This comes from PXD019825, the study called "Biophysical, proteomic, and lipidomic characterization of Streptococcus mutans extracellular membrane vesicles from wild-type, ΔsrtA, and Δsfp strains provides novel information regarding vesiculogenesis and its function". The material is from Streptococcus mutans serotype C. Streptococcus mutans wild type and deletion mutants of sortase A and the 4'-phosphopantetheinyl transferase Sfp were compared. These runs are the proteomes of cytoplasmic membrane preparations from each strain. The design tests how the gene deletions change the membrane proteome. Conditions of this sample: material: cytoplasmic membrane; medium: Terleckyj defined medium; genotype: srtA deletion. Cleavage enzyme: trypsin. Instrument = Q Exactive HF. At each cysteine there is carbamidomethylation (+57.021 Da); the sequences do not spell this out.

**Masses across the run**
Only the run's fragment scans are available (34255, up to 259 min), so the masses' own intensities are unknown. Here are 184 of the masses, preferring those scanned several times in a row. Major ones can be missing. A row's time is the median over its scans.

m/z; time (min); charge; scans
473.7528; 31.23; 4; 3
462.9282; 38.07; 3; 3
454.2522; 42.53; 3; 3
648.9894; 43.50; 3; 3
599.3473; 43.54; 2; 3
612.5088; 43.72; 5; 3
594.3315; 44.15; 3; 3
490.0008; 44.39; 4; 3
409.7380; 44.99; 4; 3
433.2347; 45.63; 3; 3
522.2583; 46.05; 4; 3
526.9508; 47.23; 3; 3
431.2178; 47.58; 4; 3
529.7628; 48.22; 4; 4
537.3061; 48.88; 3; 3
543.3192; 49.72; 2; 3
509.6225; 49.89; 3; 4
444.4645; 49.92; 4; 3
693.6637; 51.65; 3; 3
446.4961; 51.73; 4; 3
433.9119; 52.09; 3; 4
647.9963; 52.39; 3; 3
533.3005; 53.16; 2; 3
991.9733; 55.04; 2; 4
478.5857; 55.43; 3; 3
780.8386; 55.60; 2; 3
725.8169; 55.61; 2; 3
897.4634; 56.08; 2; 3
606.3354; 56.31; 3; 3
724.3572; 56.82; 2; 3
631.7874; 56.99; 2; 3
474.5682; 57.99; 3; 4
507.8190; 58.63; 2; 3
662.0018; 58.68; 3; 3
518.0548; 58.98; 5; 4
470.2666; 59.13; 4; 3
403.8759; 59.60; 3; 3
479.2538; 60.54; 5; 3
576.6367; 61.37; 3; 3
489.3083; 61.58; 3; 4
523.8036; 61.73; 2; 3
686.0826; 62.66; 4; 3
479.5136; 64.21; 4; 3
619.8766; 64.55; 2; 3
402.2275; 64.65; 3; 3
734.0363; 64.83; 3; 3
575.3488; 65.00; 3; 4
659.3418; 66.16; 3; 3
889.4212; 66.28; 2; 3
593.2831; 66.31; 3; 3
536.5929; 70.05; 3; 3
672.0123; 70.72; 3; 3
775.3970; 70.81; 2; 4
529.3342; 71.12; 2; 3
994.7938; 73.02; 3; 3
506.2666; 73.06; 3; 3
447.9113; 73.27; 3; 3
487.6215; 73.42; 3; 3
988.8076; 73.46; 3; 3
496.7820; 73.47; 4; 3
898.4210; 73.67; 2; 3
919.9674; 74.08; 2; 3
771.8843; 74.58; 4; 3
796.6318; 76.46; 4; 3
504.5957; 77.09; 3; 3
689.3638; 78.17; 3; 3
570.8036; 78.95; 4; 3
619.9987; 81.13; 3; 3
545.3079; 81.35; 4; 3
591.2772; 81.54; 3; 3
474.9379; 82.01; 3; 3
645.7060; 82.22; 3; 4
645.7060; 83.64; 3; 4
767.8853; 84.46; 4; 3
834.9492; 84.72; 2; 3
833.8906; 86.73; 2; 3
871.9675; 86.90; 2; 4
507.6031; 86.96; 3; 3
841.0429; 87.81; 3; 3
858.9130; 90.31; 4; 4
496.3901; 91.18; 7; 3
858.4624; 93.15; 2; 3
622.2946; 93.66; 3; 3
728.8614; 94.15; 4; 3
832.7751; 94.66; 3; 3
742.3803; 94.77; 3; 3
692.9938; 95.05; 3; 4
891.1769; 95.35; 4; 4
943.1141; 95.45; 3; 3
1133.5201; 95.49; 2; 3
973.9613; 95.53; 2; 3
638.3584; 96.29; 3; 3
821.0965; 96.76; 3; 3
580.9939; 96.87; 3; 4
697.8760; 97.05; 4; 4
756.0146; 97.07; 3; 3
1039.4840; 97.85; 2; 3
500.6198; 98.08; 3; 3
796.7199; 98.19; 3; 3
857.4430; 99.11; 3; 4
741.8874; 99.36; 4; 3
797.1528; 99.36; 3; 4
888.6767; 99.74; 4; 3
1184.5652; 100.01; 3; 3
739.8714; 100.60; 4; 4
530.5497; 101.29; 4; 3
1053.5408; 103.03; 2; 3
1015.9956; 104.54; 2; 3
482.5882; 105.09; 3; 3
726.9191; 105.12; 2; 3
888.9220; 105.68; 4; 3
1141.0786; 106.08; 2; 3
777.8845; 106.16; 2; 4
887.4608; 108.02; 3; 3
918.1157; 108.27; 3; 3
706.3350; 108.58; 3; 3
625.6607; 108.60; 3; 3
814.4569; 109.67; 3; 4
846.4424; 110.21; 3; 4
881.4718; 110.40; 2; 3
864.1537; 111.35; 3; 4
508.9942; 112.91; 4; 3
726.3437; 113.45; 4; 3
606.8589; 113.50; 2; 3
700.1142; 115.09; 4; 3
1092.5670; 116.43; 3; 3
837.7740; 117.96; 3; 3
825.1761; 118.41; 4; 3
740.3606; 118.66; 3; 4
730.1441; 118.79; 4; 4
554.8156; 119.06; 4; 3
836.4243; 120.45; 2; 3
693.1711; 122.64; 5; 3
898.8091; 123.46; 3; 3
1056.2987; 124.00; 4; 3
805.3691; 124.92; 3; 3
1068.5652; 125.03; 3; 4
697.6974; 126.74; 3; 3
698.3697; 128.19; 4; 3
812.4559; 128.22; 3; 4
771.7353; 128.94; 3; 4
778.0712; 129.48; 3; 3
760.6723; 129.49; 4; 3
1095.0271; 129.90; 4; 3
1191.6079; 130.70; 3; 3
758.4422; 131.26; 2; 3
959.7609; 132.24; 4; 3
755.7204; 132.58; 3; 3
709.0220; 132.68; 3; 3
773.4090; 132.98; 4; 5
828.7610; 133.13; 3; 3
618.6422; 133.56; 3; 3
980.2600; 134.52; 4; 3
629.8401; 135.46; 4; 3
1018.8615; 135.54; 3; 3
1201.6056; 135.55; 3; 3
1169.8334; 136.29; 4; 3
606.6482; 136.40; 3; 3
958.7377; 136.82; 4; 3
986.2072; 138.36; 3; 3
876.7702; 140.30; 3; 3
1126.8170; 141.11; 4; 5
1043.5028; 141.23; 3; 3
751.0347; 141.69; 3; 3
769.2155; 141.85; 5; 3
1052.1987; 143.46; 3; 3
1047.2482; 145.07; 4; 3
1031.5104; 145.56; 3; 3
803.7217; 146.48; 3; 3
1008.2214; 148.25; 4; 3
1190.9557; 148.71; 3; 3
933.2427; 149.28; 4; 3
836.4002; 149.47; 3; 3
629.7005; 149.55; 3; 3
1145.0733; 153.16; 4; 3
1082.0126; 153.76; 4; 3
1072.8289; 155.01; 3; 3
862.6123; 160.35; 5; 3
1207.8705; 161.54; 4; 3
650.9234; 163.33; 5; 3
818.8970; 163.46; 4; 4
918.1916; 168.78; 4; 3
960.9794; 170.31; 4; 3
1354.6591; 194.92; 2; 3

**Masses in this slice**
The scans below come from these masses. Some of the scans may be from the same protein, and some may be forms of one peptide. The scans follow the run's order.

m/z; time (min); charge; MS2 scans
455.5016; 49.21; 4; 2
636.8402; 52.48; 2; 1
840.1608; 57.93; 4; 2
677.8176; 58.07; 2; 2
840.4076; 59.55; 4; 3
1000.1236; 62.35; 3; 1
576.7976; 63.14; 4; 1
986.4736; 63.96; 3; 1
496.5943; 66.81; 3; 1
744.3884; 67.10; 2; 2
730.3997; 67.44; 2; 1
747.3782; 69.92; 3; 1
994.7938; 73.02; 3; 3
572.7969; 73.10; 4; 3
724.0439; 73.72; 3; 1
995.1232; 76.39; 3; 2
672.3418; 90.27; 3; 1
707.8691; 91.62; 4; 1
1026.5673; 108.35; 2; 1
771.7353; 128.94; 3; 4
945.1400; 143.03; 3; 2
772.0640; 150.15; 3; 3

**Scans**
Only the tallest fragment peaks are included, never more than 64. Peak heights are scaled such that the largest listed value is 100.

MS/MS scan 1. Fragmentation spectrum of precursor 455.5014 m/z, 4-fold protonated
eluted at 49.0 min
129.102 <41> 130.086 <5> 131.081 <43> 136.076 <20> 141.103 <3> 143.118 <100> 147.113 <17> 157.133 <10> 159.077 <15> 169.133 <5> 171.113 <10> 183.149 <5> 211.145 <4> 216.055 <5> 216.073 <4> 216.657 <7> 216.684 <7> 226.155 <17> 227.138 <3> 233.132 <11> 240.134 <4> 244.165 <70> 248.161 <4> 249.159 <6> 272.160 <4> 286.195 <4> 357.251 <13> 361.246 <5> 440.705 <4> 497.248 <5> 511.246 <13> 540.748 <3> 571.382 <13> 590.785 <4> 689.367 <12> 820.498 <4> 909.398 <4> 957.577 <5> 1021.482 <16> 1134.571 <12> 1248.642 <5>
Match: GISALYEQHHNVILPK (prob. 90%)
Peaks accounted for:
m/z 129.102: y1-H2O+
m/z 130.086: y1-NH3+
m/z 131.081: internal SA-CO
m/z 136.076: immonium Y
m/z 143.118: a2+
m/z 147.113: y1+
m/z 159.077: internal SA
m/z 171.113: b2+
m/z 183.149: internal LP-CO
m/z 211.145: internal LP
m/z 226.155: y2-H2O+
m/z 227.138: y2-NH3+
m/z 240.134: b3-H2O+
m/z 244.165: y2+
m/z 272.160: internal ISA
m/z 357.251: y3+
m/z 689.367: y11++
m/z 820.498: y7+
m/z 957.577: y8+

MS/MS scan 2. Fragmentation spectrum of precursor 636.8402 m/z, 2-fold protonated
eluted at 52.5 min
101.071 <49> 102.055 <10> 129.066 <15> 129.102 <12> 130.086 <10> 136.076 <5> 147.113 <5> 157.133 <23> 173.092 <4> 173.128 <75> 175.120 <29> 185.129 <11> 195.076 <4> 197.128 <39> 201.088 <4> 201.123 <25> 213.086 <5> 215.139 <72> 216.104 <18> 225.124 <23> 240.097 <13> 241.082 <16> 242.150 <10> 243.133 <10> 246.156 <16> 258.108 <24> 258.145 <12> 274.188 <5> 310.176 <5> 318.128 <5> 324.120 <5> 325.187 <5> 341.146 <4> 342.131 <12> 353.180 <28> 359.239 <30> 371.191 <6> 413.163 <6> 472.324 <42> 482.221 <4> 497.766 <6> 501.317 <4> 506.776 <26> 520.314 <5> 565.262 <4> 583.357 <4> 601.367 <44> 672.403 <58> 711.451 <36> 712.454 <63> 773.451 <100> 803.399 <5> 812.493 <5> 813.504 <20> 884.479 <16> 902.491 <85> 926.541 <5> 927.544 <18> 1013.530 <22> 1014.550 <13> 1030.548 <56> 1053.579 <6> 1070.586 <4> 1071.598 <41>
Match: EIQETAEILAR (prob. 99%)
Peaks accounted for:
m/z 101.071: immonium Q
m/z 102.055: a1+
m/z 157.133: internal LA-CO
m/z 173.092: internal TA
m/z 175.120: y1+
m/z 185.129: internal LA
m/z 201.088: internal AE
m/z 215.139: a2+
m/z 225.124: b2-H2O+
m/z 240.097: internal QE-H2O
m/z 242.150: internal IQ
m/z 243.133: b2+
m/z 246.156: y2+
m/z 258.108: internal QE
m/z 353.180: b3-H2O+
m/z 359.239: y3+
m/z 371.191: b3+
m/z 472.324: y4+
m/z 482.221: b4-H2O+
m/z 506.776: y9-H2O++
m/z 583.357: y5-H2O+
m/z 601.367: y5+
m/z 672.403: y6+
m/z 773.451: y7+
m/z 884.479: y8-H2O+
m/z 902.491: y8+
m/z 1013.530: y9-NH3+
m/z 1030.548: y9+
Apparently also in the isolation window: SLGSNTPINIVR (2+), giving b2+ 201.123, b3+ 258.145, y2+ 274.188, y4+ 501.317, y6+ 711.451, y7+ 812.493, y8+ 926.541

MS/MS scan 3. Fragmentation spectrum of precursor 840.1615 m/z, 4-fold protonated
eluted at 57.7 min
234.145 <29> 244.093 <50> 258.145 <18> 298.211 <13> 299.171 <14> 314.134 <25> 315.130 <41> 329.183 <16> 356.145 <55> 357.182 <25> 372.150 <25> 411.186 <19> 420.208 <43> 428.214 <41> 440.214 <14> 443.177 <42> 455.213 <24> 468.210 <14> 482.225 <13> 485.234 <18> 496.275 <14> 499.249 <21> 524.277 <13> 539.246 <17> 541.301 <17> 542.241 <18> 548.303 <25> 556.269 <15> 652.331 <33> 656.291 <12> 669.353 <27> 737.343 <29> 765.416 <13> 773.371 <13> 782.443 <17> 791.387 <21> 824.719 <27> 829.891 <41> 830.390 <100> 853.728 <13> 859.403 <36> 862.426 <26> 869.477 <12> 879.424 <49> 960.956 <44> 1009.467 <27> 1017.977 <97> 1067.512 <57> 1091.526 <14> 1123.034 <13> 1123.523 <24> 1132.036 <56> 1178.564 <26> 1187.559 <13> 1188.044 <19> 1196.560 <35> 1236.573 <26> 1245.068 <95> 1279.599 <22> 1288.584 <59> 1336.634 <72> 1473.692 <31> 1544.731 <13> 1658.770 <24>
Match: LAINEAGISPEEVNYVNAHGTSTQANEKGESK (prob. 99%)
Peaks accounted for:
m/z 234.145: y2+
m/z 244.093: internal NE
m/z 258.145: internal EK
m/z 298.211: b3+
m/z 299.171: internal AIN
m/z 314.134: internal SPE
m/z 315.130: internal NEA
m/z 329.183: internal AGIS
m/z 356.145: internal PEE
m/z 372.150: internal NEAG
m/z 420.208: y4+
m/z 428.214: internal AINE
m/z 443.177: internal SPEE
m/z 455.213: internal PEEV
m/z 524.277: b5-NH3+
m/z 541.301: b5+
m/z 548.303: y5+
m/z 652.331: b7-NH3+
m/z 669.353: b7+
m/z 737.343: y14++
m/z 765.416: b8-NH3+
m/z 773.371: y7-H2O+
m/z 782.443: b8+
m/z 791.387: y7+
m/z 829.891: y16++
m/z 830.390: y23+++
m/z 859.403: y24+++
m/z 862.426: y8+
m/z 869.477: b9+
m/z 879.424: y17++
m/z 960.956: y18++
m/z 1009.467: y19-NH3++
m/z 1017.977: y19++
m/z 1067.512: y20++
m/z 1091.526: y10+
m/z 1123.034: y21-H2O++
m/z 1123.523: y21-NH3++
m/z 1132.036: y21++
m/z 1178.564: y11+
m/z 1187.559: y22-H2O++
m/z 1188.044: y22-NH3++
m/z 1196.560: y22++
m/z 1236.573: y23-NH3++
m/z 1245.068: y23++
m/z 1279.599: y12+
m/z 1288.584: y24++
m/z 1336.634: y13+
m/z 1473.692: y14+
m/z 1544.731: y15+
m/z 1658.770: y16+

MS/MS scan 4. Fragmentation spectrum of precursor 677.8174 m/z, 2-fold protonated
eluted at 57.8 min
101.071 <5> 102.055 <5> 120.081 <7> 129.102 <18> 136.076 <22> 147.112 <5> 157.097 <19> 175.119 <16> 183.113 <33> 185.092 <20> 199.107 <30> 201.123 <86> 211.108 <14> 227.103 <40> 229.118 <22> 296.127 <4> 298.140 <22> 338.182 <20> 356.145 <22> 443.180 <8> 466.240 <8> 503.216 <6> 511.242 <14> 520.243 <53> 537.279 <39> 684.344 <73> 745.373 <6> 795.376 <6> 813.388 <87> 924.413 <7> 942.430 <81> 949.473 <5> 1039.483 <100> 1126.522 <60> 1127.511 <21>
Match: EVSPEEFAQYR (prob. 99%)
Peaks accounted for:
m/z 101.071: immonium Q
m/z 102.055: a1+
m/z 120.081: immonium F
m/z 136.076: immonium Y
m/z 157.097: internal SP-CO
m/z 175.119: y1+
m/z 185.092: internal SP
m/z 199.107: internal PE-CO
m/z 201.123: a2+
m/z 211.108: b2-H2O+
m/z 227.103: internal PE
m/z 229.118: b2+
m/z 298.140: b3-H2O+
m/z 338.182: y2+
m/z 356.145: internal PEE
m/z 443.180: internal SPEE
m/z 466.240: y3+
m/z 503.216: internal PEEF
m/z 511.242: y8-H2O++
m/z 520.243: y8++
m/z 537.279: y4+
m/z 684.344: y5+
m/z 795.376: y6-H2O+
m/z 813.388: y6+
m/z 924.413: y7-H2O+
m/z 942.430: y7+
m/z 1039.483: y8+
m/z 1126.522: y9+

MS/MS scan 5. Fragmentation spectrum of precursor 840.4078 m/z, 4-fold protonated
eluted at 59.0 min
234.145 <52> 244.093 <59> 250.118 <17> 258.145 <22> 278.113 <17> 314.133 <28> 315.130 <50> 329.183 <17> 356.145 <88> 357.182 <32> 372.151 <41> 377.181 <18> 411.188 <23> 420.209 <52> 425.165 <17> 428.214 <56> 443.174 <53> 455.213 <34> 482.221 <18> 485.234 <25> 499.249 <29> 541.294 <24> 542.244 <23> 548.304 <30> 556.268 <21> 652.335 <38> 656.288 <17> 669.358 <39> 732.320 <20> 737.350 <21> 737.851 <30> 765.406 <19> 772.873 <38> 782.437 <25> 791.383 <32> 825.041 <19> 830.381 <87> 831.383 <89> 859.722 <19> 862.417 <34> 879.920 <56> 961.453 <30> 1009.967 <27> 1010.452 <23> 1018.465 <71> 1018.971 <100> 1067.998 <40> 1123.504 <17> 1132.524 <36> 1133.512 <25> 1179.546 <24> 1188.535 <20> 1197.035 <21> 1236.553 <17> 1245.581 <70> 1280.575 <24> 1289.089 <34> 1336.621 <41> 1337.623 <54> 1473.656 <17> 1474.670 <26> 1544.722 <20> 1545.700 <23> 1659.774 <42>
Compared with scan 3, this peptide measures about 0.99 Da heavier. Shared peaks include scan 3's b5+, b7+, b8+, y2+, y4+, y5+, y7+ and y8+. Shifted by that mass, divided by the ion's charge: that scan's y11+ to 1179.546, y12+ to 1280.575, y13+ to 1337.623, y14+ to 1474.670, y14++ to 737.851.
Match: LAINEAGISPEEVNYVNAHGTSTQ(deam)ANEKGESK (prob. 70%) / LAINEAGISPEEVNYVN(deam)AHGTSTQANEKGESK (prob. 20%)
The fragments leave the site open.
Peaks accounted for (first sequence):
m/z 234.145: y2+
m/z 244.093: internal NE
m/z 250.118: internal NY-CO
m/z 258.145: internal EK
m/z 278.113: internal NY
m/z 314.133: internal SPE
m/z 315.130: internal NEA
m/z 329.183: internal AGIS
m/z 356.145: internal PEE
m/z 372.151: internal NEAG
m/z 377.181: internal VNY
m/z 420.209: y4+
m/z 428.214: internal AINE
m/z 443.174: internal SPEE
m/z 455.213: internal PEEV
m/z 541.294: b5+
m/z 548.304: y5+
m/z 652.335: b7-NH3+
m/z 669.358: b7+
m/z 732.320: internal PEEVNY
m/z 737.851: y14++
m/z 765.406: b8-NH3+
m/z 782.437: b8+
m/z 791.383: y7+
m/z 830.381: y16++
m/z 859.722: y24+++
m/z 862.417: y8+
m/z 879.920: y17++
m/z 961.453: y18++
m/z 1009.967: y19-NH3++
m/z 1018.465: y19++
m/z 1018.971: y19++ M+1
m/z 1067.998: y20++
m/z 1123.504: y21-H2O++
m/z 1132.524: y21++
m/z 1179.546: y11+
m/z 1188.535: y22-NH3++
m/z 1197.035: y22++
m/z 1236.553: y23-H2O++
m/z 1245.581: y23++
m/z 1280.575: y12+
m/z 1289.089: y24++
m/z 1336.621: y25-H2O++
m/z 1337.623: y13+
m/z 1474.670: y14+
m/z 1545.700: y15+
m/z 1659.774: y16+

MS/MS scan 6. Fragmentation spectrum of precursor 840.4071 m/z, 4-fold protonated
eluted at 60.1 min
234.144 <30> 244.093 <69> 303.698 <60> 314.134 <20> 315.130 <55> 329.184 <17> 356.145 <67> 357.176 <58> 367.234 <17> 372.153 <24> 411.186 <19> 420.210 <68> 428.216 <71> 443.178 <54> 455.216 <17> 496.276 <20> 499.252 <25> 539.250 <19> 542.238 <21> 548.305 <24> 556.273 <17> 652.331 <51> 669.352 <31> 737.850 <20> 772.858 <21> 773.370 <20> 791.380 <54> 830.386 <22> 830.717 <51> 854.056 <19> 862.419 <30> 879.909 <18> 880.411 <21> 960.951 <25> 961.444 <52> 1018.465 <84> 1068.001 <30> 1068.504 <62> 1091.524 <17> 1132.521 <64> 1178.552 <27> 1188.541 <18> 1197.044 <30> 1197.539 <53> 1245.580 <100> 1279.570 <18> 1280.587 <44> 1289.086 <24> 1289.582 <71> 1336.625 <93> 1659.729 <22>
Relative to scan 3, the neutral mass is about 0.98 Da heavier. Recurring here: scan 3's y2+, y4+, y5+, y7+, y8+, y10+, y11+ and y13+. Shifted by that mass, divided by the ion's charge: that scan's y16+ to 1659.729, y16++ to 830.386, y17++ to 879.909, y18++ to 961.444, y19++ to 1018.465.
Match: LAINEAGISPEEVNYVN(deam)AHGTSTQANEKGESK (prob. 95%)
Peaks accounted for:
m/z 234.144: y2+
m/z 244.093: internal NE
m/z 314.134: internal SPE
m/z 315.130: internal NEA
m/z 356.145: internal PEE
m/z 357.176: internal INE
m/z 372.153: internal NEAG
m/z 420.210: y4+
m/z 443.178: internal SPEE
m/z 548.305: y5+
m/z 652.331: b7-NH3+
m/z 669.352: b7+
m/z 772.858: y15++
m/z 773.370: y7-H2O+
m/z 791.380: y7+
m/z 830.386: y16++
m/z 830.717: y23+++
m/z 862.419: y8+
m/z 879.909: y17++
m/z 880.411: y17++ M+1
m/z 961.444: y18++
m/z 1018.465: y19++
m/z 1068.001: y20++
m/z 1068.504: y20++ M+1
m/z 1091.524: y10+
m/z 1132.521: y21++
m/z 1178.552: y11+
m/z 1188.541: y22-NH3++
m/z 1197.044: y22++
m/z 1197.539: y22++ M+1
m/z 1245.580: y23++
m/z 1280.587: y24-NH3++
m/z 1289.086: y24++
m/z 1289.582: y24++ M+1
m/z 1336.625: y13+
m/z 1659.729: y16+

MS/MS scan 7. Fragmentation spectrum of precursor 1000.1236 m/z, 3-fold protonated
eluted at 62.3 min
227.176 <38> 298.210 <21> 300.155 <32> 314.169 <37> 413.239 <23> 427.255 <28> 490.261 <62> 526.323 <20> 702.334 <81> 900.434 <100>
Match: ILAEVVGYGSNCDAYHM(ox)TTPTPDGSGAAK (prob. 90%)
Peaks accounted for:
m/z 227.176: b2+
m/z 298.210: b3+
m/z 300.155: internal AEV
m/z 314.169: internal LAE
m/z 413.239: internal LAEV
m/z 427.255: b4+
m/z 490.261: y6+
m/z 526.323: b5+
m/z 702.334: y8+
m/z 900.434: y10+

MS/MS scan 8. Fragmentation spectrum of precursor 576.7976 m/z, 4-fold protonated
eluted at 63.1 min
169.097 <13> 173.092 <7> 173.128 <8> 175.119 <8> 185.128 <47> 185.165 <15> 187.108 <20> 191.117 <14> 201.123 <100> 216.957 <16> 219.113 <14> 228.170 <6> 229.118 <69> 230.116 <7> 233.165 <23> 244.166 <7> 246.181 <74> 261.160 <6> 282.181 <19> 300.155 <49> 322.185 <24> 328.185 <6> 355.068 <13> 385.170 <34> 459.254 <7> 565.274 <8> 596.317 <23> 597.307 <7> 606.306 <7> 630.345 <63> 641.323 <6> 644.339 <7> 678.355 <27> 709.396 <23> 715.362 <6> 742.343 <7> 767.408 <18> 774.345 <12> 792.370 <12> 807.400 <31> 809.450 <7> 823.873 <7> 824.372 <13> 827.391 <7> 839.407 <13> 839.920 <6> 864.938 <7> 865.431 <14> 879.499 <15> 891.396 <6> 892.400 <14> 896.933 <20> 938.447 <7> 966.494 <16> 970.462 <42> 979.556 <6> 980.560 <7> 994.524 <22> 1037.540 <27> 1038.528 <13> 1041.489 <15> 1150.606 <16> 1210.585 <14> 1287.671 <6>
Match: AIDLVDM(ox)TAAHLAAQHPATDVK (prob. 99%)
Peaks accounted for:
m/z 185.128: b2+
m/z 228.170: y2-H2O+
m/z 246.181: y2+
m/z 300.155: b3+
m/z 322.185: internal AHL
m/z 328.185: internal DLV
m/z 385.170: internal PATD
m/z 630.345: y6+
m/z 644.339: y12++
m/z 767.408: y7+
m/z 839.407: y16++
m/z 864.938: y17-CH4SO++
m/z 896.933: y17++
m/z 966.494: y9+
m/z 1037.540: y10+
m/z 1150.606: y11+
m/z 1287.671: y12+

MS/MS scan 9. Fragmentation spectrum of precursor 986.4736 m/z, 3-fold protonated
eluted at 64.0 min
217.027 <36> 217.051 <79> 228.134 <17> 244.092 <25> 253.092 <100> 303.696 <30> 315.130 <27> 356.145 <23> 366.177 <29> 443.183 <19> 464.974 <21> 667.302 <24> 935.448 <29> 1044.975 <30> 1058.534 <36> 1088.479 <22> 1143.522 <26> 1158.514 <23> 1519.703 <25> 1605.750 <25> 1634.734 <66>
Match: LAINEAGISPEEVN(deam)YVNAHGTSTQANEK (prob. 50%) / LAINEAGISPEEVNYVN(deam)AHGTSTQANEK (prob. 10%)
The fragments leave the site open.
Peaks accounted for (first sequence):
m/z 315.130: internal NEA
m/z 356.145: internal PEE
m/z 443.183: internal QANE
m/z 935.448: y9+
m/z 1044.975: y19++
m/z 1088.479: y20++
m/z 1143.522: y11+
m/z 1519.703: y14+
m/z 1634.734: y15+

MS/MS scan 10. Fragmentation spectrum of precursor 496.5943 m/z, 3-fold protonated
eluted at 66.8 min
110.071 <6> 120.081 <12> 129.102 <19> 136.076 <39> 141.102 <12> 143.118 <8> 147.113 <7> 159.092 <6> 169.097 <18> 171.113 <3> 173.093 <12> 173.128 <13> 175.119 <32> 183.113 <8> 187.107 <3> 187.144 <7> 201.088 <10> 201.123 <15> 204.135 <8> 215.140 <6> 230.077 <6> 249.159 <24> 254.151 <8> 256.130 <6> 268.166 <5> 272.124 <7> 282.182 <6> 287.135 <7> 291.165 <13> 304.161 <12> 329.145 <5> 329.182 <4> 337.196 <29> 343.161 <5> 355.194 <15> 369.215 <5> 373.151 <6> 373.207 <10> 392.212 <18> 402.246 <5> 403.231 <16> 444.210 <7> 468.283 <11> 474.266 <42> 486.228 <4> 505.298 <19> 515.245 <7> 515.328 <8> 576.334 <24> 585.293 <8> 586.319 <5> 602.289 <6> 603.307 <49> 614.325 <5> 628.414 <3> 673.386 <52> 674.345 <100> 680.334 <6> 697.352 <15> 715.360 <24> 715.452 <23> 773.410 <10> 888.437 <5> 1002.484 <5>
Match: VTATINDVAEAVER (prob. 99%)
Peaks accounted for:
m/z 143.118: internal VA-CO
m/z 171.113: internal VA
m/z 173.093: internal TA
m/z 173.128: a2+
m/z 175.119: y1+
m/z 183.113: b2-H2O+
m/z 187.144: internal TI-CO
m/z 201.088: internal AE
m/z 201.123: b2+
m/z 215.140: internal TI
m/z 230.077: internal ND
m/z 254.151: b3-H2O+
m/z 272.124: internal AEA
m/z 287.135: y2-NH3+
m/z 304.161: y2+
m/z 329.145: internal NDV
m/z 329.182: internal TIN
m/z 343.161: internal IND
m/z 355.194: b4-H2O+
m/z 373.207: b4+
m/z 403.231: y3+
m/z 444.210: internal TIND
m/z 468.283: b5-H2O+
m/z 474.266: y4+
m/z 585.293: y5-H2O+
m/z 603.307: y5+
m/z 674.345: y6+
m/z 697.352: b7-H2O+
m/z 715.360: b7+
m/z 773.410: y7+
m/z 888.437: y8+
m/z 1002.484: y9+

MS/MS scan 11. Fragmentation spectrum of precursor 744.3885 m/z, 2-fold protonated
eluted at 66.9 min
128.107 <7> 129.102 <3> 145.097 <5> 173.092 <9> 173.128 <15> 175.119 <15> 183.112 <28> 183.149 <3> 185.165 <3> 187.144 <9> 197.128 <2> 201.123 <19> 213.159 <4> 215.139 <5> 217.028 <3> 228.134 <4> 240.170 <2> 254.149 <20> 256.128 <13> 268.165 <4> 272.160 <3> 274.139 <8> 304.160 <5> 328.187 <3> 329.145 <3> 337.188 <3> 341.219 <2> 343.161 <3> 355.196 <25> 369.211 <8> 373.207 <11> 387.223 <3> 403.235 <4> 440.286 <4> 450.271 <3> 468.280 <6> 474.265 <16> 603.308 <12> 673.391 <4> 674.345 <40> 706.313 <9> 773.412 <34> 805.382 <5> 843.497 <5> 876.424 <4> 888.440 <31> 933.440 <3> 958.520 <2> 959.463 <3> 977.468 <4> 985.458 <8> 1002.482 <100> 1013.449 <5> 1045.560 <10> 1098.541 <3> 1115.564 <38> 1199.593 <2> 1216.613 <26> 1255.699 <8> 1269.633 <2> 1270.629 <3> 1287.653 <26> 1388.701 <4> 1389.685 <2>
Same neutral mass as scan 10, in a different charge state and at about the same time. Recurring here: scan 10's y1+, y2+, y4+, y5+, y6+, y7+, y8+ and y9+.
Match: VTATINDVAEAVER (prob. 99%)
Peaks accounted for:
m/z 145.097: internal TA-CO
m/z 173.092: internal TA
m/z 173.128: a2+
m/z 175.119: y1+
m/z 183.112: b2-H2O+
m/z 187.144: internal TI-CO
m/z 197.128: internal TI-H2O
m/z 201.123: b2+
m/z 215.139: internal TI
m/z 228.134: internal IN
m/z 254.149: b3-H2O+
m/z 256.128: internal TAT-H2O
m/z 272.160: b3+
m/z 274.139: internal TAT
m/z 304.160: y2+
m/z 329.145: internal NDV
m/z 343.161: internal IND
m/z 355.196: b4-H2O+
m/z 373.207: b4+
m/z 387.223: internal TATI
m/z 468.280: b5-H2O+
m/z 474.265: y4+
m/z 603.308: y5+
m/z 674.345: y6+
m/z 773.412: y7+
m/z 888.440: y8+
m/z 985.458: y9-NH3+
m/z 1002.482: y9+
m/z 1098.541: y10-NH3+
m/z 1115.564: y10+
m/z 1199.593: y11-NH3+
m/z 1216.613: y11+
m/z 1269.633: y12-H2O+
m/z 1270.629: y12-NH3+
m/z 1287.653: y12+
m/z 1388.701: y13+

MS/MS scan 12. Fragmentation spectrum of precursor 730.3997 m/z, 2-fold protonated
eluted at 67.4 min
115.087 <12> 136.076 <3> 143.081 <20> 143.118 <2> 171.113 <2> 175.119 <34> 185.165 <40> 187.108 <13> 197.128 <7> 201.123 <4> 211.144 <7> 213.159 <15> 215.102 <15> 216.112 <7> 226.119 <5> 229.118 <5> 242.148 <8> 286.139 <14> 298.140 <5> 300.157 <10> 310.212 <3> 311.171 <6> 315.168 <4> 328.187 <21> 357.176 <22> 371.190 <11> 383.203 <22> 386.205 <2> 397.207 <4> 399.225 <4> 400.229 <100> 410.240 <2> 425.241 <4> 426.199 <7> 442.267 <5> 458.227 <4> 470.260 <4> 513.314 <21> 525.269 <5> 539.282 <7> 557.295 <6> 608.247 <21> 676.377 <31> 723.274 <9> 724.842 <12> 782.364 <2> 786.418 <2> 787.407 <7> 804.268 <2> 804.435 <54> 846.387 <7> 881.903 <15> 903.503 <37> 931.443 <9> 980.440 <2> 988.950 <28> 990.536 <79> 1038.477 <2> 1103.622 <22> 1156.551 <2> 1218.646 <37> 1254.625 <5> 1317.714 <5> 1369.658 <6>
Match: AAVDLSVQYIPQR (prob. 99%)
Peaks accounted for:
m/z 115.087: a2+
m/z 136.076: immonium Y
m/z 143.081: b2+
m/z 143.118: internal AV-CO
m/z 171.113: internal AV
m/z 175.119: y1+
m/z 187.108: internal SV
m/z 201.123: internal LS
m/z 211.144: internal IP
m/z 215.102: internal VD
m/z 226.119: internal PQ
m/z 229.118: internal DL
m/z 242.148: b3+
m/z 286.139: internal AVD
m/z 315.168: internal SVQ
m/z 328.187: internal VDL
m/z 357.176: b4+
m/z 383.203: y3-NH3+
m/z 399.225: internal AVDL
m/z 400.229: y3+
m/z 442.267: a5+
m/z 470.260: b5+
m/z 513.314: y4+
m/z 539.282: b6-H2O+
m/z 557.295: b6+
m/z 676.377: y5+
m/z 787.407: y6-NH3+
m/z 804.435: y6+
m/z 903.503: y7+
m/z 990.536: y8+
m/z 1103.622: y9+
m/z 1218.646: y10+
m/z 1317.714: y11+

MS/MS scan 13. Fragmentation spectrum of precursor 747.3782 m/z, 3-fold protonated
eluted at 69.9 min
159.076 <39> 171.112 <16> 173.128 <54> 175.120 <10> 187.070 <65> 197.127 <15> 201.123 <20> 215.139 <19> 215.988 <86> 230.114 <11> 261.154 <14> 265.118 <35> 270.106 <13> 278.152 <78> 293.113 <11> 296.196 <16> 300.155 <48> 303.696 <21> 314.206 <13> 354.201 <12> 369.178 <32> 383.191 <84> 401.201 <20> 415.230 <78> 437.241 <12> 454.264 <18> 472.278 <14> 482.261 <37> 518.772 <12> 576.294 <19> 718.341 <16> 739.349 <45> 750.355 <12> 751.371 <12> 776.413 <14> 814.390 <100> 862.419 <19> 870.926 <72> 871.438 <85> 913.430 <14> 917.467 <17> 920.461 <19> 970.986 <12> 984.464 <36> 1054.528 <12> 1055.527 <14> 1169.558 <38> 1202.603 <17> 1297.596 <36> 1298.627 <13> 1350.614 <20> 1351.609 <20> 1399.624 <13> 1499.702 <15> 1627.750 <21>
Match: GELTVIGATTQDEYRNTIMK (prob. 99%)
Peaks accounted for:
m/z 159.076: a2+
m/z 171.112: internal IG
m/z 173.128: internal TV-CO
m/z 187.070: b2+
m/z 197.127: internal LT-H2O
m/z 201.123: internal TV
m/z 215.139: internal LT
m/z 230.114: internal TQ
m/z 265.118: internal EY-CO
m/z 278.152: y2+
m/z 293.113: internal EY
m/z 296.196: internal LTV-H2O
m/z 300.155: b3+
m/z 314.206: internal LTV
m/z 383.191: b4-H2O+
m/z 401.201: b4+
m/z 482.261: b5-H2O+
m/z 750.355: y12++
m/z 814.390: y14++
m/z 862.419: y15-NH3++
m/z 870.926: y15++
m/z 920.461: y16++
m/z 970.986: y17++
m/z 1054.528: y8+
m/z 1055.527: y8+ M+1
m/z 1169.558: y9+
m/z 1297.596: y10+
m/z 1499.702: y12+
m/z 1627.750: y14+

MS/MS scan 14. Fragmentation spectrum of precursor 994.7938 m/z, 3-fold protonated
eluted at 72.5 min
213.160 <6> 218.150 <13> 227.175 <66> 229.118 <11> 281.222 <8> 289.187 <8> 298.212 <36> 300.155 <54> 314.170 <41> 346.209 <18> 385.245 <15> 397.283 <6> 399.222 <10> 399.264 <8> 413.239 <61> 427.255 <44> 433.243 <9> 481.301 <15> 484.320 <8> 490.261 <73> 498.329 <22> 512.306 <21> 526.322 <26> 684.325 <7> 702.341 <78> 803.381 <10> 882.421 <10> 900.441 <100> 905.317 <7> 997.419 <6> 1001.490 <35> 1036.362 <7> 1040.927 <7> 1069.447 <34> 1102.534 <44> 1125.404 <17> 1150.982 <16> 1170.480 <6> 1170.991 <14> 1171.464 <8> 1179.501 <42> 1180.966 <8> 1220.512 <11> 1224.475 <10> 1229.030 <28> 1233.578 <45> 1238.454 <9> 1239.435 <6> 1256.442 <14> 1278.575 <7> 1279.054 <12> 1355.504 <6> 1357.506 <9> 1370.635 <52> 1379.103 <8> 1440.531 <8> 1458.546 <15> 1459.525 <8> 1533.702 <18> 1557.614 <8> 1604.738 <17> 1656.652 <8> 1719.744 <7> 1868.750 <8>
Against scan 7, this peptide measures about 15.99 Da lighter. The peaks in common include scan 7's b2+, b3+, b4+, b5+, y6+, y8+ and y10+.
Match: ILAEVVGYGSNCDAYHMTTPTPDGSGAAK (prob. 99%)
Peaks accounted for:
m/z 218.150: y2+
m/z 227.175: b2+
m/z 229.118: internal EV
m/z 289.187: y3+
m/z 298.212: b3+
m/z 300.155: internal AEV
m/z 314.170: internal LAE
m/z 346.209: y4+
m/z 399.222: internal AEVV
m/z 413.239: internal LAEV
m/z 427.255: b4+
m/z 433.243: y5+
m/z 490.261: y6+
m/z 498.329: a5+
m/z 526.322: b5+
m/z 684.325: y8-H2O+
m/z 702.341: y8+
m/z 803.381: y9+
m/z 882.421: y10-H2O+
m/z 900.441: y10+
m/z 997.419: y19++
m/z 1001.490: y11+
m/z 1040.927: y20++
m/z 1069.447: y21++
m/z 1102.534: y12+
m/z 1150.982: y22++
m/z 1170.480: y23-H2O++
m/z 1170.991: y23-H2O++ M+1
m/z 1179.501: y23++
m/z 1220.512: y24-NH3++
m/z 1229.030: y24++
m/z 1233.578: y13+
m/z 1370.635: y14+
m/z 1533.702: y15+
m/z 1604.738: y16+

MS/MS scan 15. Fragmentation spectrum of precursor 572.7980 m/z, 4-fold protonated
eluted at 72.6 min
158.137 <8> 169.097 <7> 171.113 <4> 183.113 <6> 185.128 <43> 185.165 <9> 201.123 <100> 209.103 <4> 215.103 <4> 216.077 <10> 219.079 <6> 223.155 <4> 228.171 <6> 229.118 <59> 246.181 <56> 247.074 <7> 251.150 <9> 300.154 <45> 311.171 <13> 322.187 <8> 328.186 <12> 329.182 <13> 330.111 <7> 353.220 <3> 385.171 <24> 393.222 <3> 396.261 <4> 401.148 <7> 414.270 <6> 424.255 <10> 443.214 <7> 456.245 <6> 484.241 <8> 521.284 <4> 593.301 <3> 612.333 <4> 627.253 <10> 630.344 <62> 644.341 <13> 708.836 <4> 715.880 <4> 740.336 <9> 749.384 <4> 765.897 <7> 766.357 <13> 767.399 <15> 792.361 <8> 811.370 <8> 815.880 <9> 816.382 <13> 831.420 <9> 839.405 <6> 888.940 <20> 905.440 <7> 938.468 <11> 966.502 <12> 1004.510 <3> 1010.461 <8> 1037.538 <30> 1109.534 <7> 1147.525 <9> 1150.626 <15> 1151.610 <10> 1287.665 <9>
Compared with scan 8, this peptide measures about 16.00 Da lighter. The peaks in common include scan 8's y2+, y6+, y7+, y9+, y10+, y11+, y12+ and y12++. Shifted by that mass, divided by the ion's charge: scan 8's y16++ to 831.420, y17++ to 888.940.
Match: AIDLVDMTAAHLAAQHPATDVK (prob. 99%)
Peaks accounted for:
m/z 169.097: internal PA
m/z 185.128: b2+
m/z 201.123: internal ID-CO
m/z 209.103: internal AH
m/z 215.103: internal VD
m/z 219.079: internal DM-CO
m/z 223.155: internal HL-CO
m/z 228.171: y2-H2O+
m/z 229.118: internal ID
m/z 246.181: y2+
m/z 247.074: internal DM
m/z 251.150: internal HL
m/z 300.154: b3+
m/z 322.187: internal AHL
m/z 328.186: internal DLV
m/z 385.171: internal PATD
m/z 393.222: internal AAHL
m/z 443.214: internal DLVD
m/z 484.241: internal PATDV
m/z 612.333: y6-H2O+
m/z 630.344: y6+
m/z 644.341: y12++
m/z 749.384: y7-H2O+
m/z 765.897: y15++
m/z 767.399: y7+
m/z 831.420: y16++
m/z 888.940: y17++
m/z 905.440: b18-NH3++
m/z 938.468: y18++
m/z 966.502: y9+
m/z 1037.538: y10+
m/z 1150.626: y11+
m/z 1287.665: y12+

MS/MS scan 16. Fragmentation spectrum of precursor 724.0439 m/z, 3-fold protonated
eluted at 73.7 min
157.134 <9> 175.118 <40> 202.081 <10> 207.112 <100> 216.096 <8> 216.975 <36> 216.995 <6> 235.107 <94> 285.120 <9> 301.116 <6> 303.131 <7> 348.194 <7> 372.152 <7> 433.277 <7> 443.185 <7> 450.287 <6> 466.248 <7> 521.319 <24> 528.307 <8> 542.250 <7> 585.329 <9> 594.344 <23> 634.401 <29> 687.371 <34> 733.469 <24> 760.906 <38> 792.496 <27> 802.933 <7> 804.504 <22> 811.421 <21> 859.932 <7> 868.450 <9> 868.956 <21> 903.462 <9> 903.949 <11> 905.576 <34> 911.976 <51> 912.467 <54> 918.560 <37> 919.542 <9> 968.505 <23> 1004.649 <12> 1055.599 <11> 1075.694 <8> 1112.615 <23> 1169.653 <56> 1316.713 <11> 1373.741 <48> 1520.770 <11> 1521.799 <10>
Match: YAISNTFGFGGHNAVLAFKR (prob. 99%)
Peaks accounted for:
m/z 175.118: y1+
m/z 202.081: internal SN
m/z 207.112: a2+
m/z 216.096: internal NT
m/z 235.107: b2+
m/z 285.120: internal SNT-H2O
m/z 303.131: internal SNT
m/z 348.194: b3+
m/z 450.287: y3+
m/z 521.319: y4+
m/z 528.307: y9++
m/z 585.329: y11++
m/z 634.401: y5+
m/z 687.371: y13++
m/z 733.469: y6+
m/z 760.906: y14++
m/z 804.504: y7+
m/z 811.421: y15++
m/z 859.932: y16-NH3++
m/z 868.450: y16++
m/z 903.462: y17-NH3++
m/z 911.976: y17++
m/z 918.560: y8+
m/z 968.505: y18++
m/z 1055.599: y9+
m/z 1112.615: y10+
m/z 1169.653: y11+
m/z 1316.713: y12+
m/z 1373.741: y13+

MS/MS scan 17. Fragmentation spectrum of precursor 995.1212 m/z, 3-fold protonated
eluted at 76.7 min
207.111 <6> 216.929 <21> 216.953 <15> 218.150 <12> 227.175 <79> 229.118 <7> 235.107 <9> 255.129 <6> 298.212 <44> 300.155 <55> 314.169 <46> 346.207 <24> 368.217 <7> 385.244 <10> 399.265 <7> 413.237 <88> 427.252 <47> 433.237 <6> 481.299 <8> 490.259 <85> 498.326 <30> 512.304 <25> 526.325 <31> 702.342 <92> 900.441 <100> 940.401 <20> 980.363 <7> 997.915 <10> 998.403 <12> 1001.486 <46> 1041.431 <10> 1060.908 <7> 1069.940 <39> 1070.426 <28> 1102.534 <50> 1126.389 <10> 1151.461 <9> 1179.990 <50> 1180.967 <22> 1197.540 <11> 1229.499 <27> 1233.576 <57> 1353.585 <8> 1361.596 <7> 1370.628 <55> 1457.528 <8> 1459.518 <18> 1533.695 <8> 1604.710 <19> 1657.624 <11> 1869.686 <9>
Relative to scan 14, this peptide measures about 0.98 Da heavier. Recurring here: scan 14's y8+, y10+, y11+, y12+, y13+, y14+, y15+ and y16+. Moved by the same mass, divided by the ion's charge: scan 14's y19++ to 997.915, y20++ to 1041.431, y21++ to 1069.940, y22++ to 1151.461, y23++ to 1179.990.
Match: ILAEVVGYGSN(deam)CDAYHMTTPTPDGSGAAK (prob. 98%)
Peaks accounted for:
m/z 207.111: internal AY-CO
m/z 218.150: y2+
m/z 227.175: b2+
m/z 229.118: internal EV
m/z 235.107: internal AY
m/z 298.212: b3+
m/z 300.155: internal AEV
m/z 314.169: internal LAE
m/z 346.207: y4+
m/z 413.237: internal LAEV
m/z 427.252: b4+
m/z 433.237: y5+
m/z 490.259: y6+
m/z 498.326: a5+
m/z 526.325: b5+
m/z 702.342: y8+
m/z 900.441: y10+
m/z 940.401: y18++
m/z 997.915: y19++
m/z 1001.486: y11+
m/z 1041.431: y20++
m/z 1069.940: y21++
m/z 1102.534: y12+
m/z 1151.461: y22++
m/z 1179.990: y23++
m/z 1229.499: y24++
m/z 1233.576: y13+
m/z 1353.585: y14-NH3+
m/z 1361.596: b13-H2O+
m/z 1370.628: y14+
m/z 1533.695: y15+
m/z 1604.710: y16+

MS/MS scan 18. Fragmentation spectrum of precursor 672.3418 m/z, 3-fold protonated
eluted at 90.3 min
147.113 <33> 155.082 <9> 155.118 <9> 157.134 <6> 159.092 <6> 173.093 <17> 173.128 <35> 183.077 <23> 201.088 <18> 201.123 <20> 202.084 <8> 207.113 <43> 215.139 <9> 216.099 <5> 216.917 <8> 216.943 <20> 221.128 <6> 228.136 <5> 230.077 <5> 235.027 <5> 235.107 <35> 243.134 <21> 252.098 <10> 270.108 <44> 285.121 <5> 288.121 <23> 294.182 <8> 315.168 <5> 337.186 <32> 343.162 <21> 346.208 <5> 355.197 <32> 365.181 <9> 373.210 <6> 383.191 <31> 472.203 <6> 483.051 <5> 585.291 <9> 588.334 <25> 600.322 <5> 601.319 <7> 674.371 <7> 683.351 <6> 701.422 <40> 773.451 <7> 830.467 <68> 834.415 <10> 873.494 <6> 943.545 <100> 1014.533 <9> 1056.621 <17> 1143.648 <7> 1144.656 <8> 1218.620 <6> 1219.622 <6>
Relative to scan 16, the neutral mass is about 155.11 Da lighter. The peaks in common include that scan's b2+. Moved by the same mass, divided by the ion's charge: that scan's y11+ to 1014.533 (y10+ here), y13+ to 1218.620 (y12+ here), y14++ to 683.351 (y13++ here), y17++ to 834.415 (y16++ here).
Match: YAISNTFGFGGHN(deam)AVLAFK (prob. 70%)
Peaks accounted for:
m/z 147.113: y1+
m/z 207.113: a2+
m/z 235.107: b2+
m/z 294.182: y2+
m/z 683.351: y13++
m/z 834.415: y16++
m/z 1014.533: y10+
m/z 1218.620: y12+
m/z 1219.622: y12+ M+1

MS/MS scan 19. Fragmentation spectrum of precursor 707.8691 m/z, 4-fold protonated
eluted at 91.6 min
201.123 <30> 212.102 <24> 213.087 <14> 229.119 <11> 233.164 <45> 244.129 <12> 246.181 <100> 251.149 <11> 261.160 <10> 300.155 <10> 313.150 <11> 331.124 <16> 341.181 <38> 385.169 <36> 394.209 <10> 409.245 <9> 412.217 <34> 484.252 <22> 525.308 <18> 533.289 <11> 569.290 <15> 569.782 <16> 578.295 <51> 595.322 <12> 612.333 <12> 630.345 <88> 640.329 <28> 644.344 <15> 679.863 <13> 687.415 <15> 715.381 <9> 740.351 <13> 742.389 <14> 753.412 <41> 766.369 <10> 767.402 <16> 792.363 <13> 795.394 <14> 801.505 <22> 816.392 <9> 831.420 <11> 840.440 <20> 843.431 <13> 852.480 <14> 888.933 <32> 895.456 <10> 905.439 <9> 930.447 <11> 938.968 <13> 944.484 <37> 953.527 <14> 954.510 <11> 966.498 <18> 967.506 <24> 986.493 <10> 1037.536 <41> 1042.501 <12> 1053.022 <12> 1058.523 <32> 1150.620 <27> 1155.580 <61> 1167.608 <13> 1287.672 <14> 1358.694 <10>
Against scan 15, this peptide measures about 540.28 Da heavier. Shared peaks include scan 15's y7+, y9+, y10+, y11+, y12+, y12++, y16++ and y17++. Moved by the same mass: that scan's b3+ to 840.440 (b8+ here).
Match: SLPDKAIDLVDMTAAHLAAQHPATDVK (prob. 99%)
Peaks accounted for:
m/z 201.123: b2+
m/z 213.087: internal PD
m/z 229.119: internal ID
m/z 244.129: internal DK
m/z 246.181: y2+
m/z 251.149: internal HL
m/z 300.155: internal AID
m/z 341.181: internal PDK
m/z 385.169: internal PATD
m/z 412.217: b8-NH3++
m/z 533.289: y5+
m/z 612.333: b6+
m/z 630.345: y6+
m/z 640.329: internal PDKAID
m/z 644.344: y12++
m/z 679.863: y13++
m/z 715.381: y14++
m/z 767.402: y7+
m/z 831.420: y16++
m/z 840.440: b8+
m/z 888.933: y17++
m/z 895.456: y8+
m/z 953.527: b9+
m/z 966.498: y9+
m/z 967.506: b19++
m/z 986.493: y19-NH3++
m/z 1037.536: y10+
m/z 1150.620: y11+
m/z 1167.608: b11+
m/z 1287.672: y12+
m/z 1358.694: y13+

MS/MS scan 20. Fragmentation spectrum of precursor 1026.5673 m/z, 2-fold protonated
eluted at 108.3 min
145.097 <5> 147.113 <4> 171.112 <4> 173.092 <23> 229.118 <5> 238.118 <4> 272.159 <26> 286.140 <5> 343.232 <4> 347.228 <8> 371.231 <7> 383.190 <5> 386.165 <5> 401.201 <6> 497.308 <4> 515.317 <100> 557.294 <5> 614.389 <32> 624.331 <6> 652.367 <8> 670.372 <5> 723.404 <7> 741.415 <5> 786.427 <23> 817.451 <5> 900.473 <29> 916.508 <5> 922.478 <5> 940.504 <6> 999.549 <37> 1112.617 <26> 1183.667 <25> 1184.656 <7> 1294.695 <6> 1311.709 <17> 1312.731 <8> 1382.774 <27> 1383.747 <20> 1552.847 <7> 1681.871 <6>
Match: TAVVEGLAQAIVNGDVPASIK (prob. 99%)
Peaks accounted for:
m/z 145.097: a2+
m/z 147.113: y1+
m/z 171.112: internal AV
m/z 173.092: b2+
m/z 229.118: internal VE
m/z 272.159: b3+
m/z 286.140: internal VEG
m/z 343.232: a4+
m/z 347.228: y3+
m/z 371.231: b4+
m/z 383.190: internal DVPA
m/z 386.165: internal VNGD
m/z 497.308: y5-H2O+
m/z 515.317: y5+
m/z 557.294: b6+
m/z 614.389: y6+
m/z 652.367: b7-H2O+
m/z 670.372: b7+
m/z 723.404: b8-H2O+
m/z 741.415: b8+
m/z 786.427: y8+
m/z 900.473: y9+
m/z 940.504: b10+
m/z 999.549: y10+
m/z 1112.617: y11+
m/z 1183.667: y12+
m/z 1294.695: y13-NH3+
m/z 1311.709: y13+
m/z 1382.774: y14+
m/z 1552.847: y16+

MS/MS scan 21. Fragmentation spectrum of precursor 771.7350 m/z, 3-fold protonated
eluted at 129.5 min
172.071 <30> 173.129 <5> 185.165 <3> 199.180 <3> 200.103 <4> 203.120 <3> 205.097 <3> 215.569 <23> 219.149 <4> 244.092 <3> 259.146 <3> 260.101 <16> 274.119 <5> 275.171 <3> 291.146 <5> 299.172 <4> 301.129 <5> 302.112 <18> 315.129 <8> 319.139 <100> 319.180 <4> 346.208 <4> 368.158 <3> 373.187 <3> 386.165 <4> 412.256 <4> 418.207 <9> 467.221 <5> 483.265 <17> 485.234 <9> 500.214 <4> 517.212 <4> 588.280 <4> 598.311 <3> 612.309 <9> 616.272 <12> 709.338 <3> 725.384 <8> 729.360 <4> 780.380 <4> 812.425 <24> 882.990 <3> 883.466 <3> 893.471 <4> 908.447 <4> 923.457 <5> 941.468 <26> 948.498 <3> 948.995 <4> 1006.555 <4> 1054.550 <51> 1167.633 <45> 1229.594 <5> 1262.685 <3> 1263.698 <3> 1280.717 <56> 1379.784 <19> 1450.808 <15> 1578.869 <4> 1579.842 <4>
Match: NGFVMGEGAAVLILESLEHAQK (prob. 99%)
Peaks accounted for:
m/z 172.071: b2+
m/z 200.103: internal AQ
m/z 205.097: internal GF
m/z 244.092: internal GEG
m/z 275.171: y2+
m/z 291.146: a3+
m/z 299.172: internal GAAV
m/z 301.129: b3-H2O+
m/z 302.112: b3-NH3+
m/z 315.129: internal GEGA
m/z 319.139: b3+
m/z 346.208: y3+
m/z 418.207: b4+
m/z 467.221: internal SLEH
m/z 483.265: y4+
m/z 612.309: y5+
m/z 812.425: y7+
m/z 923.457: y8-H2O+
m/z 941.468: y8+
m/z 948.498: y18++
m/z 948.995: y18++ M+1
m/z 1054.550: y9+
m/z 1167.633: y10+
m/z 1263.698: y11-NH3+
m/z 1280.717: y11+
m/z 1379.784: y12+
m/z 1578.869: y15+

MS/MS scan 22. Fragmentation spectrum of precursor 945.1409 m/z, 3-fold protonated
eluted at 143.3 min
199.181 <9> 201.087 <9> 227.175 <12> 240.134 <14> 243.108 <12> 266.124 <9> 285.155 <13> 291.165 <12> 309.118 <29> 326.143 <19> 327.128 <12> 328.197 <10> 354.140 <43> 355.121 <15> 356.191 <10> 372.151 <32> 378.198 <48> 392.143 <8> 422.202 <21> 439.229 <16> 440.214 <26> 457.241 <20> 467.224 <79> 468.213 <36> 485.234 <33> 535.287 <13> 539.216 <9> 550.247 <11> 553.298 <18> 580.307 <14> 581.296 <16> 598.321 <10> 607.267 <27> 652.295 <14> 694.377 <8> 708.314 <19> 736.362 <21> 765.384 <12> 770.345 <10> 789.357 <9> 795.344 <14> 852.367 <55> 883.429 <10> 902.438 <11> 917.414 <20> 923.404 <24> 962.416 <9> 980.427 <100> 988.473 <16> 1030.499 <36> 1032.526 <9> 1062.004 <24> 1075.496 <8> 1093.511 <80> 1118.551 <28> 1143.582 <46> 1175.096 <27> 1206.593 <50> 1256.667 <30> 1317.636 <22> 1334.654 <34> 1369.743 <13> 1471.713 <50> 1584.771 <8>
Match: EAGNIILFFDEIHQILGAGSTGGDSGSK (prob. 99%)
Peaks accounted for:
m/z 199.181: internal II-CO
m/z 201.087: b2+
m/z 227.175: internal II
m/z 243.108: internal AGN
m/z 266.124: internal HQ
m/z 285.155: internal GNI
m/z 291.165: y3+
m/z 354.140: b4-H2O+
m/z 355.121: b4-NH3+
m/z 356.191: internal AGNI
m/z 372.151: b4+
m/z 378.198: y4+
m/z 392.143: internal FDE
m/z 457.241: a5+
m/z 467.224: b5-H2O+
m/z 468.213: b5-NH3+
m/z 485.234: b5+
m/z 539.216: internal FFDE
m/z 550.247: y6+
m/z 580.307: b6-H2O+
m/z 581.296: b6-NH3+
m/z 598.321: b6+
m/z 607.267: y7+
m/z 694.377: b7-NH3+
m/z 708.314: y8+
m/z 736.362: y16++
m/z 795.344: y9+
m/z 852.367: y10+
m/z 923.404: y11+
m/z 962.416: y12-H2O+
m/z 980.427: y12+
m/z 988.473: y20++
m/z 1062.004: y21++
m/z 1075.496: y13-H2O+
m/z 1093.511: y13+
m/z 1118.551: y22++
m/z 1175.096: y23++
m/z 1206.593: y14+
m/z 1317.636: y15-NH3+
m/z 1334.654: y15+
m/z 1471.713: y16+

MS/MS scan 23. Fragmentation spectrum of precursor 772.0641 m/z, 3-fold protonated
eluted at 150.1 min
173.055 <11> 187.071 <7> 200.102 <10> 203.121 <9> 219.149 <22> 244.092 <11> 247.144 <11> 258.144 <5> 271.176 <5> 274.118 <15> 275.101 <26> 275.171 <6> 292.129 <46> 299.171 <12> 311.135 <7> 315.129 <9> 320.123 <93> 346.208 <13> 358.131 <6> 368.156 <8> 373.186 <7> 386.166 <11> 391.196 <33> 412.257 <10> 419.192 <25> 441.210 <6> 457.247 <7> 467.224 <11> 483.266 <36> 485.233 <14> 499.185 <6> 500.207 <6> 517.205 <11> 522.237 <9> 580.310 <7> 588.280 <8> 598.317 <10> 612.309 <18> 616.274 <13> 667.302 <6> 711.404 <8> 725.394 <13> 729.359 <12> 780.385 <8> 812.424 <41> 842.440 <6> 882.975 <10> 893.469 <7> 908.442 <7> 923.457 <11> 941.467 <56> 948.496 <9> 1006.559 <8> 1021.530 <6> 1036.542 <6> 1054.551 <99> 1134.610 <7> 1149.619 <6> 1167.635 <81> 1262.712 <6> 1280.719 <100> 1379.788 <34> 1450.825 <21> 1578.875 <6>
Compared with scan 21, this peptide measures about 0.99 Da heavier. The peaks in common include that scan's y7+, y8+, y9+, y10+, y11+, y12+, y15+ and y18++. Moved by the same mass: that scan's b2+ to 173.055, b3+ to 320.123, b4+ to 419.192.
Match: N(deam)GFVMGEGAAVLILESLEHAQK (prob. 95%)
Peaks accounted for:
m/z 173.055: b2+
m/z 187.071: internal GE
m/z 200.102: internal AQ
m/z 219.149: internal FV-CO
m/z 244.092: internal GEG
m/z 247.144: internal FV
m/z 258.144: y2-NH3+
m/z 275.171: y2+
m/z 292.129: a3+
m/z 299.171: internal GAAV
m/z 315.129: internal GEGA
m/z 320.123: b3+
m/z 346.208: y3+
m/z 391.196: a4+
m/z 419.192: b4+
m/z 467.224: internal SLEH
m/z 483.266: y4+
m/z 612.309: y5+
m/z 725.394: y6+
m/z 812.424: y7+
m/z 882.975: y17++
m/z 923.457: y8-H2O+
m/z 941.467: y8+
m/z 948.496: y18++
m/z 1036.542: y9-H2O+
m/z 1054.551: y9+
m/z 1149.619: y10-H2O+
m/z 1167.635: y10+
m/z 1262.712: y11-H2O+
m/z 1280.719: y11+
m/z 1379.788: y12+
m/z 1450.825: y13+
m/z 1578.875: y15+

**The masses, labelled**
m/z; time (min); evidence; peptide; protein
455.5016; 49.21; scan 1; GISALYEQHHNVILPK; clp
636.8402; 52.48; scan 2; EIQETAEILAR; clp
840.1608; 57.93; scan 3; LAINEAGISPEEVNYVNAHGTSTQANEKGESK; fabF
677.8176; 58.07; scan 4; EVSPEEFAQYR; clp
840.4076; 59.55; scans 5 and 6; LAINEAGISPEEVNYVN(deam)AHGTSTQANEKGESK; fabF
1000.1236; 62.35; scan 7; ILAEVVGYGSNCDAYHM(ox)TTPTPDGSGAAK; fabF
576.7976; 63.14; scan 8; AIDLVDM(ox)TAAHLAAQHPATDVK; clp
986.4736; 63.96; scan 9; LAINEAGISPEEVN(deam)YVNAHGTSTQANEK (only a guess); fabF, if the peptide is right
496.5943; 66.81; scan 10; VTATINDVAEAVER; clp
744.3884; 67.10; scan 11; VTATINDVAEAVER; clp
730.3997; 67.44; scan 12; AAVDLSVQYIPQR; clp
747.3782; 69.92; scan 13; GELTVIGATTQDEYRNTIMK; clp
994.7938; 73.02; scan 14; ILAEVVGYGSNCDAYHMTTPTPDGSGAAK; fabF
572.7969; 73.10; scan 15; AIDLVDMTAAHLAAQHPATDVK; clp
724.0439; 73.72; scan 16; YAISNTFGFGGHNAVLAFKR; fabF
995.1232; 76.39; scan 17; ILAEVVGYGSN(deam)CDAYHMTTPTPDGSGAAK; fabF
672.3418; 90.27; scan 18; YAISNTFGFGGHN(deam)AVLAFK (uncertain); fabF, if the peptide is right
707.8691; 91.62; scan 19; SLPDKAIDLVDMTAAHLAAQHPATDVK; clp
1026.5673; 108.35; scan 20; TAVVEGLAQAIVNGDVPASIK; clp
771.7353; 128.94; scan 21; NGFVMGEGAAVLILESLEHAQK; fabF
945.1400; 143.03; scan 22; EAGNIILFFDEIHQILGAGSTGGDSGSK; clp
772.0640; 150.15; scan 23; N(deam)GFVMGEGAAVLILESLEHAQK; fabF

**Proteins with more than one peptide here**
- Scans 1, 2, 4, 8, 10, 11, 12, 13, 15, 19, 20 and 22: 10 peptides of Clp-like ATP-dependent protease, ATP-binding subunit (clp, Q8DUH3). These scans cover residues 40-50, 102-112, 129-149, 184-211, 224-243, 270-285, 290-329 and 377-390 of its 701 residues.
- Scans 3, 5, 6, 7, 14, 16, 17, 21 and 23: 4 peptides of 3-oxoacyl-[acyl-carrier-protein] synthase 2 (fabF, A0AAX1K2D4). These scans cover residues 227-248, 253-281, 285-316 and 388-407 of its 410 residues. Scans 9 and 18 may belong here too.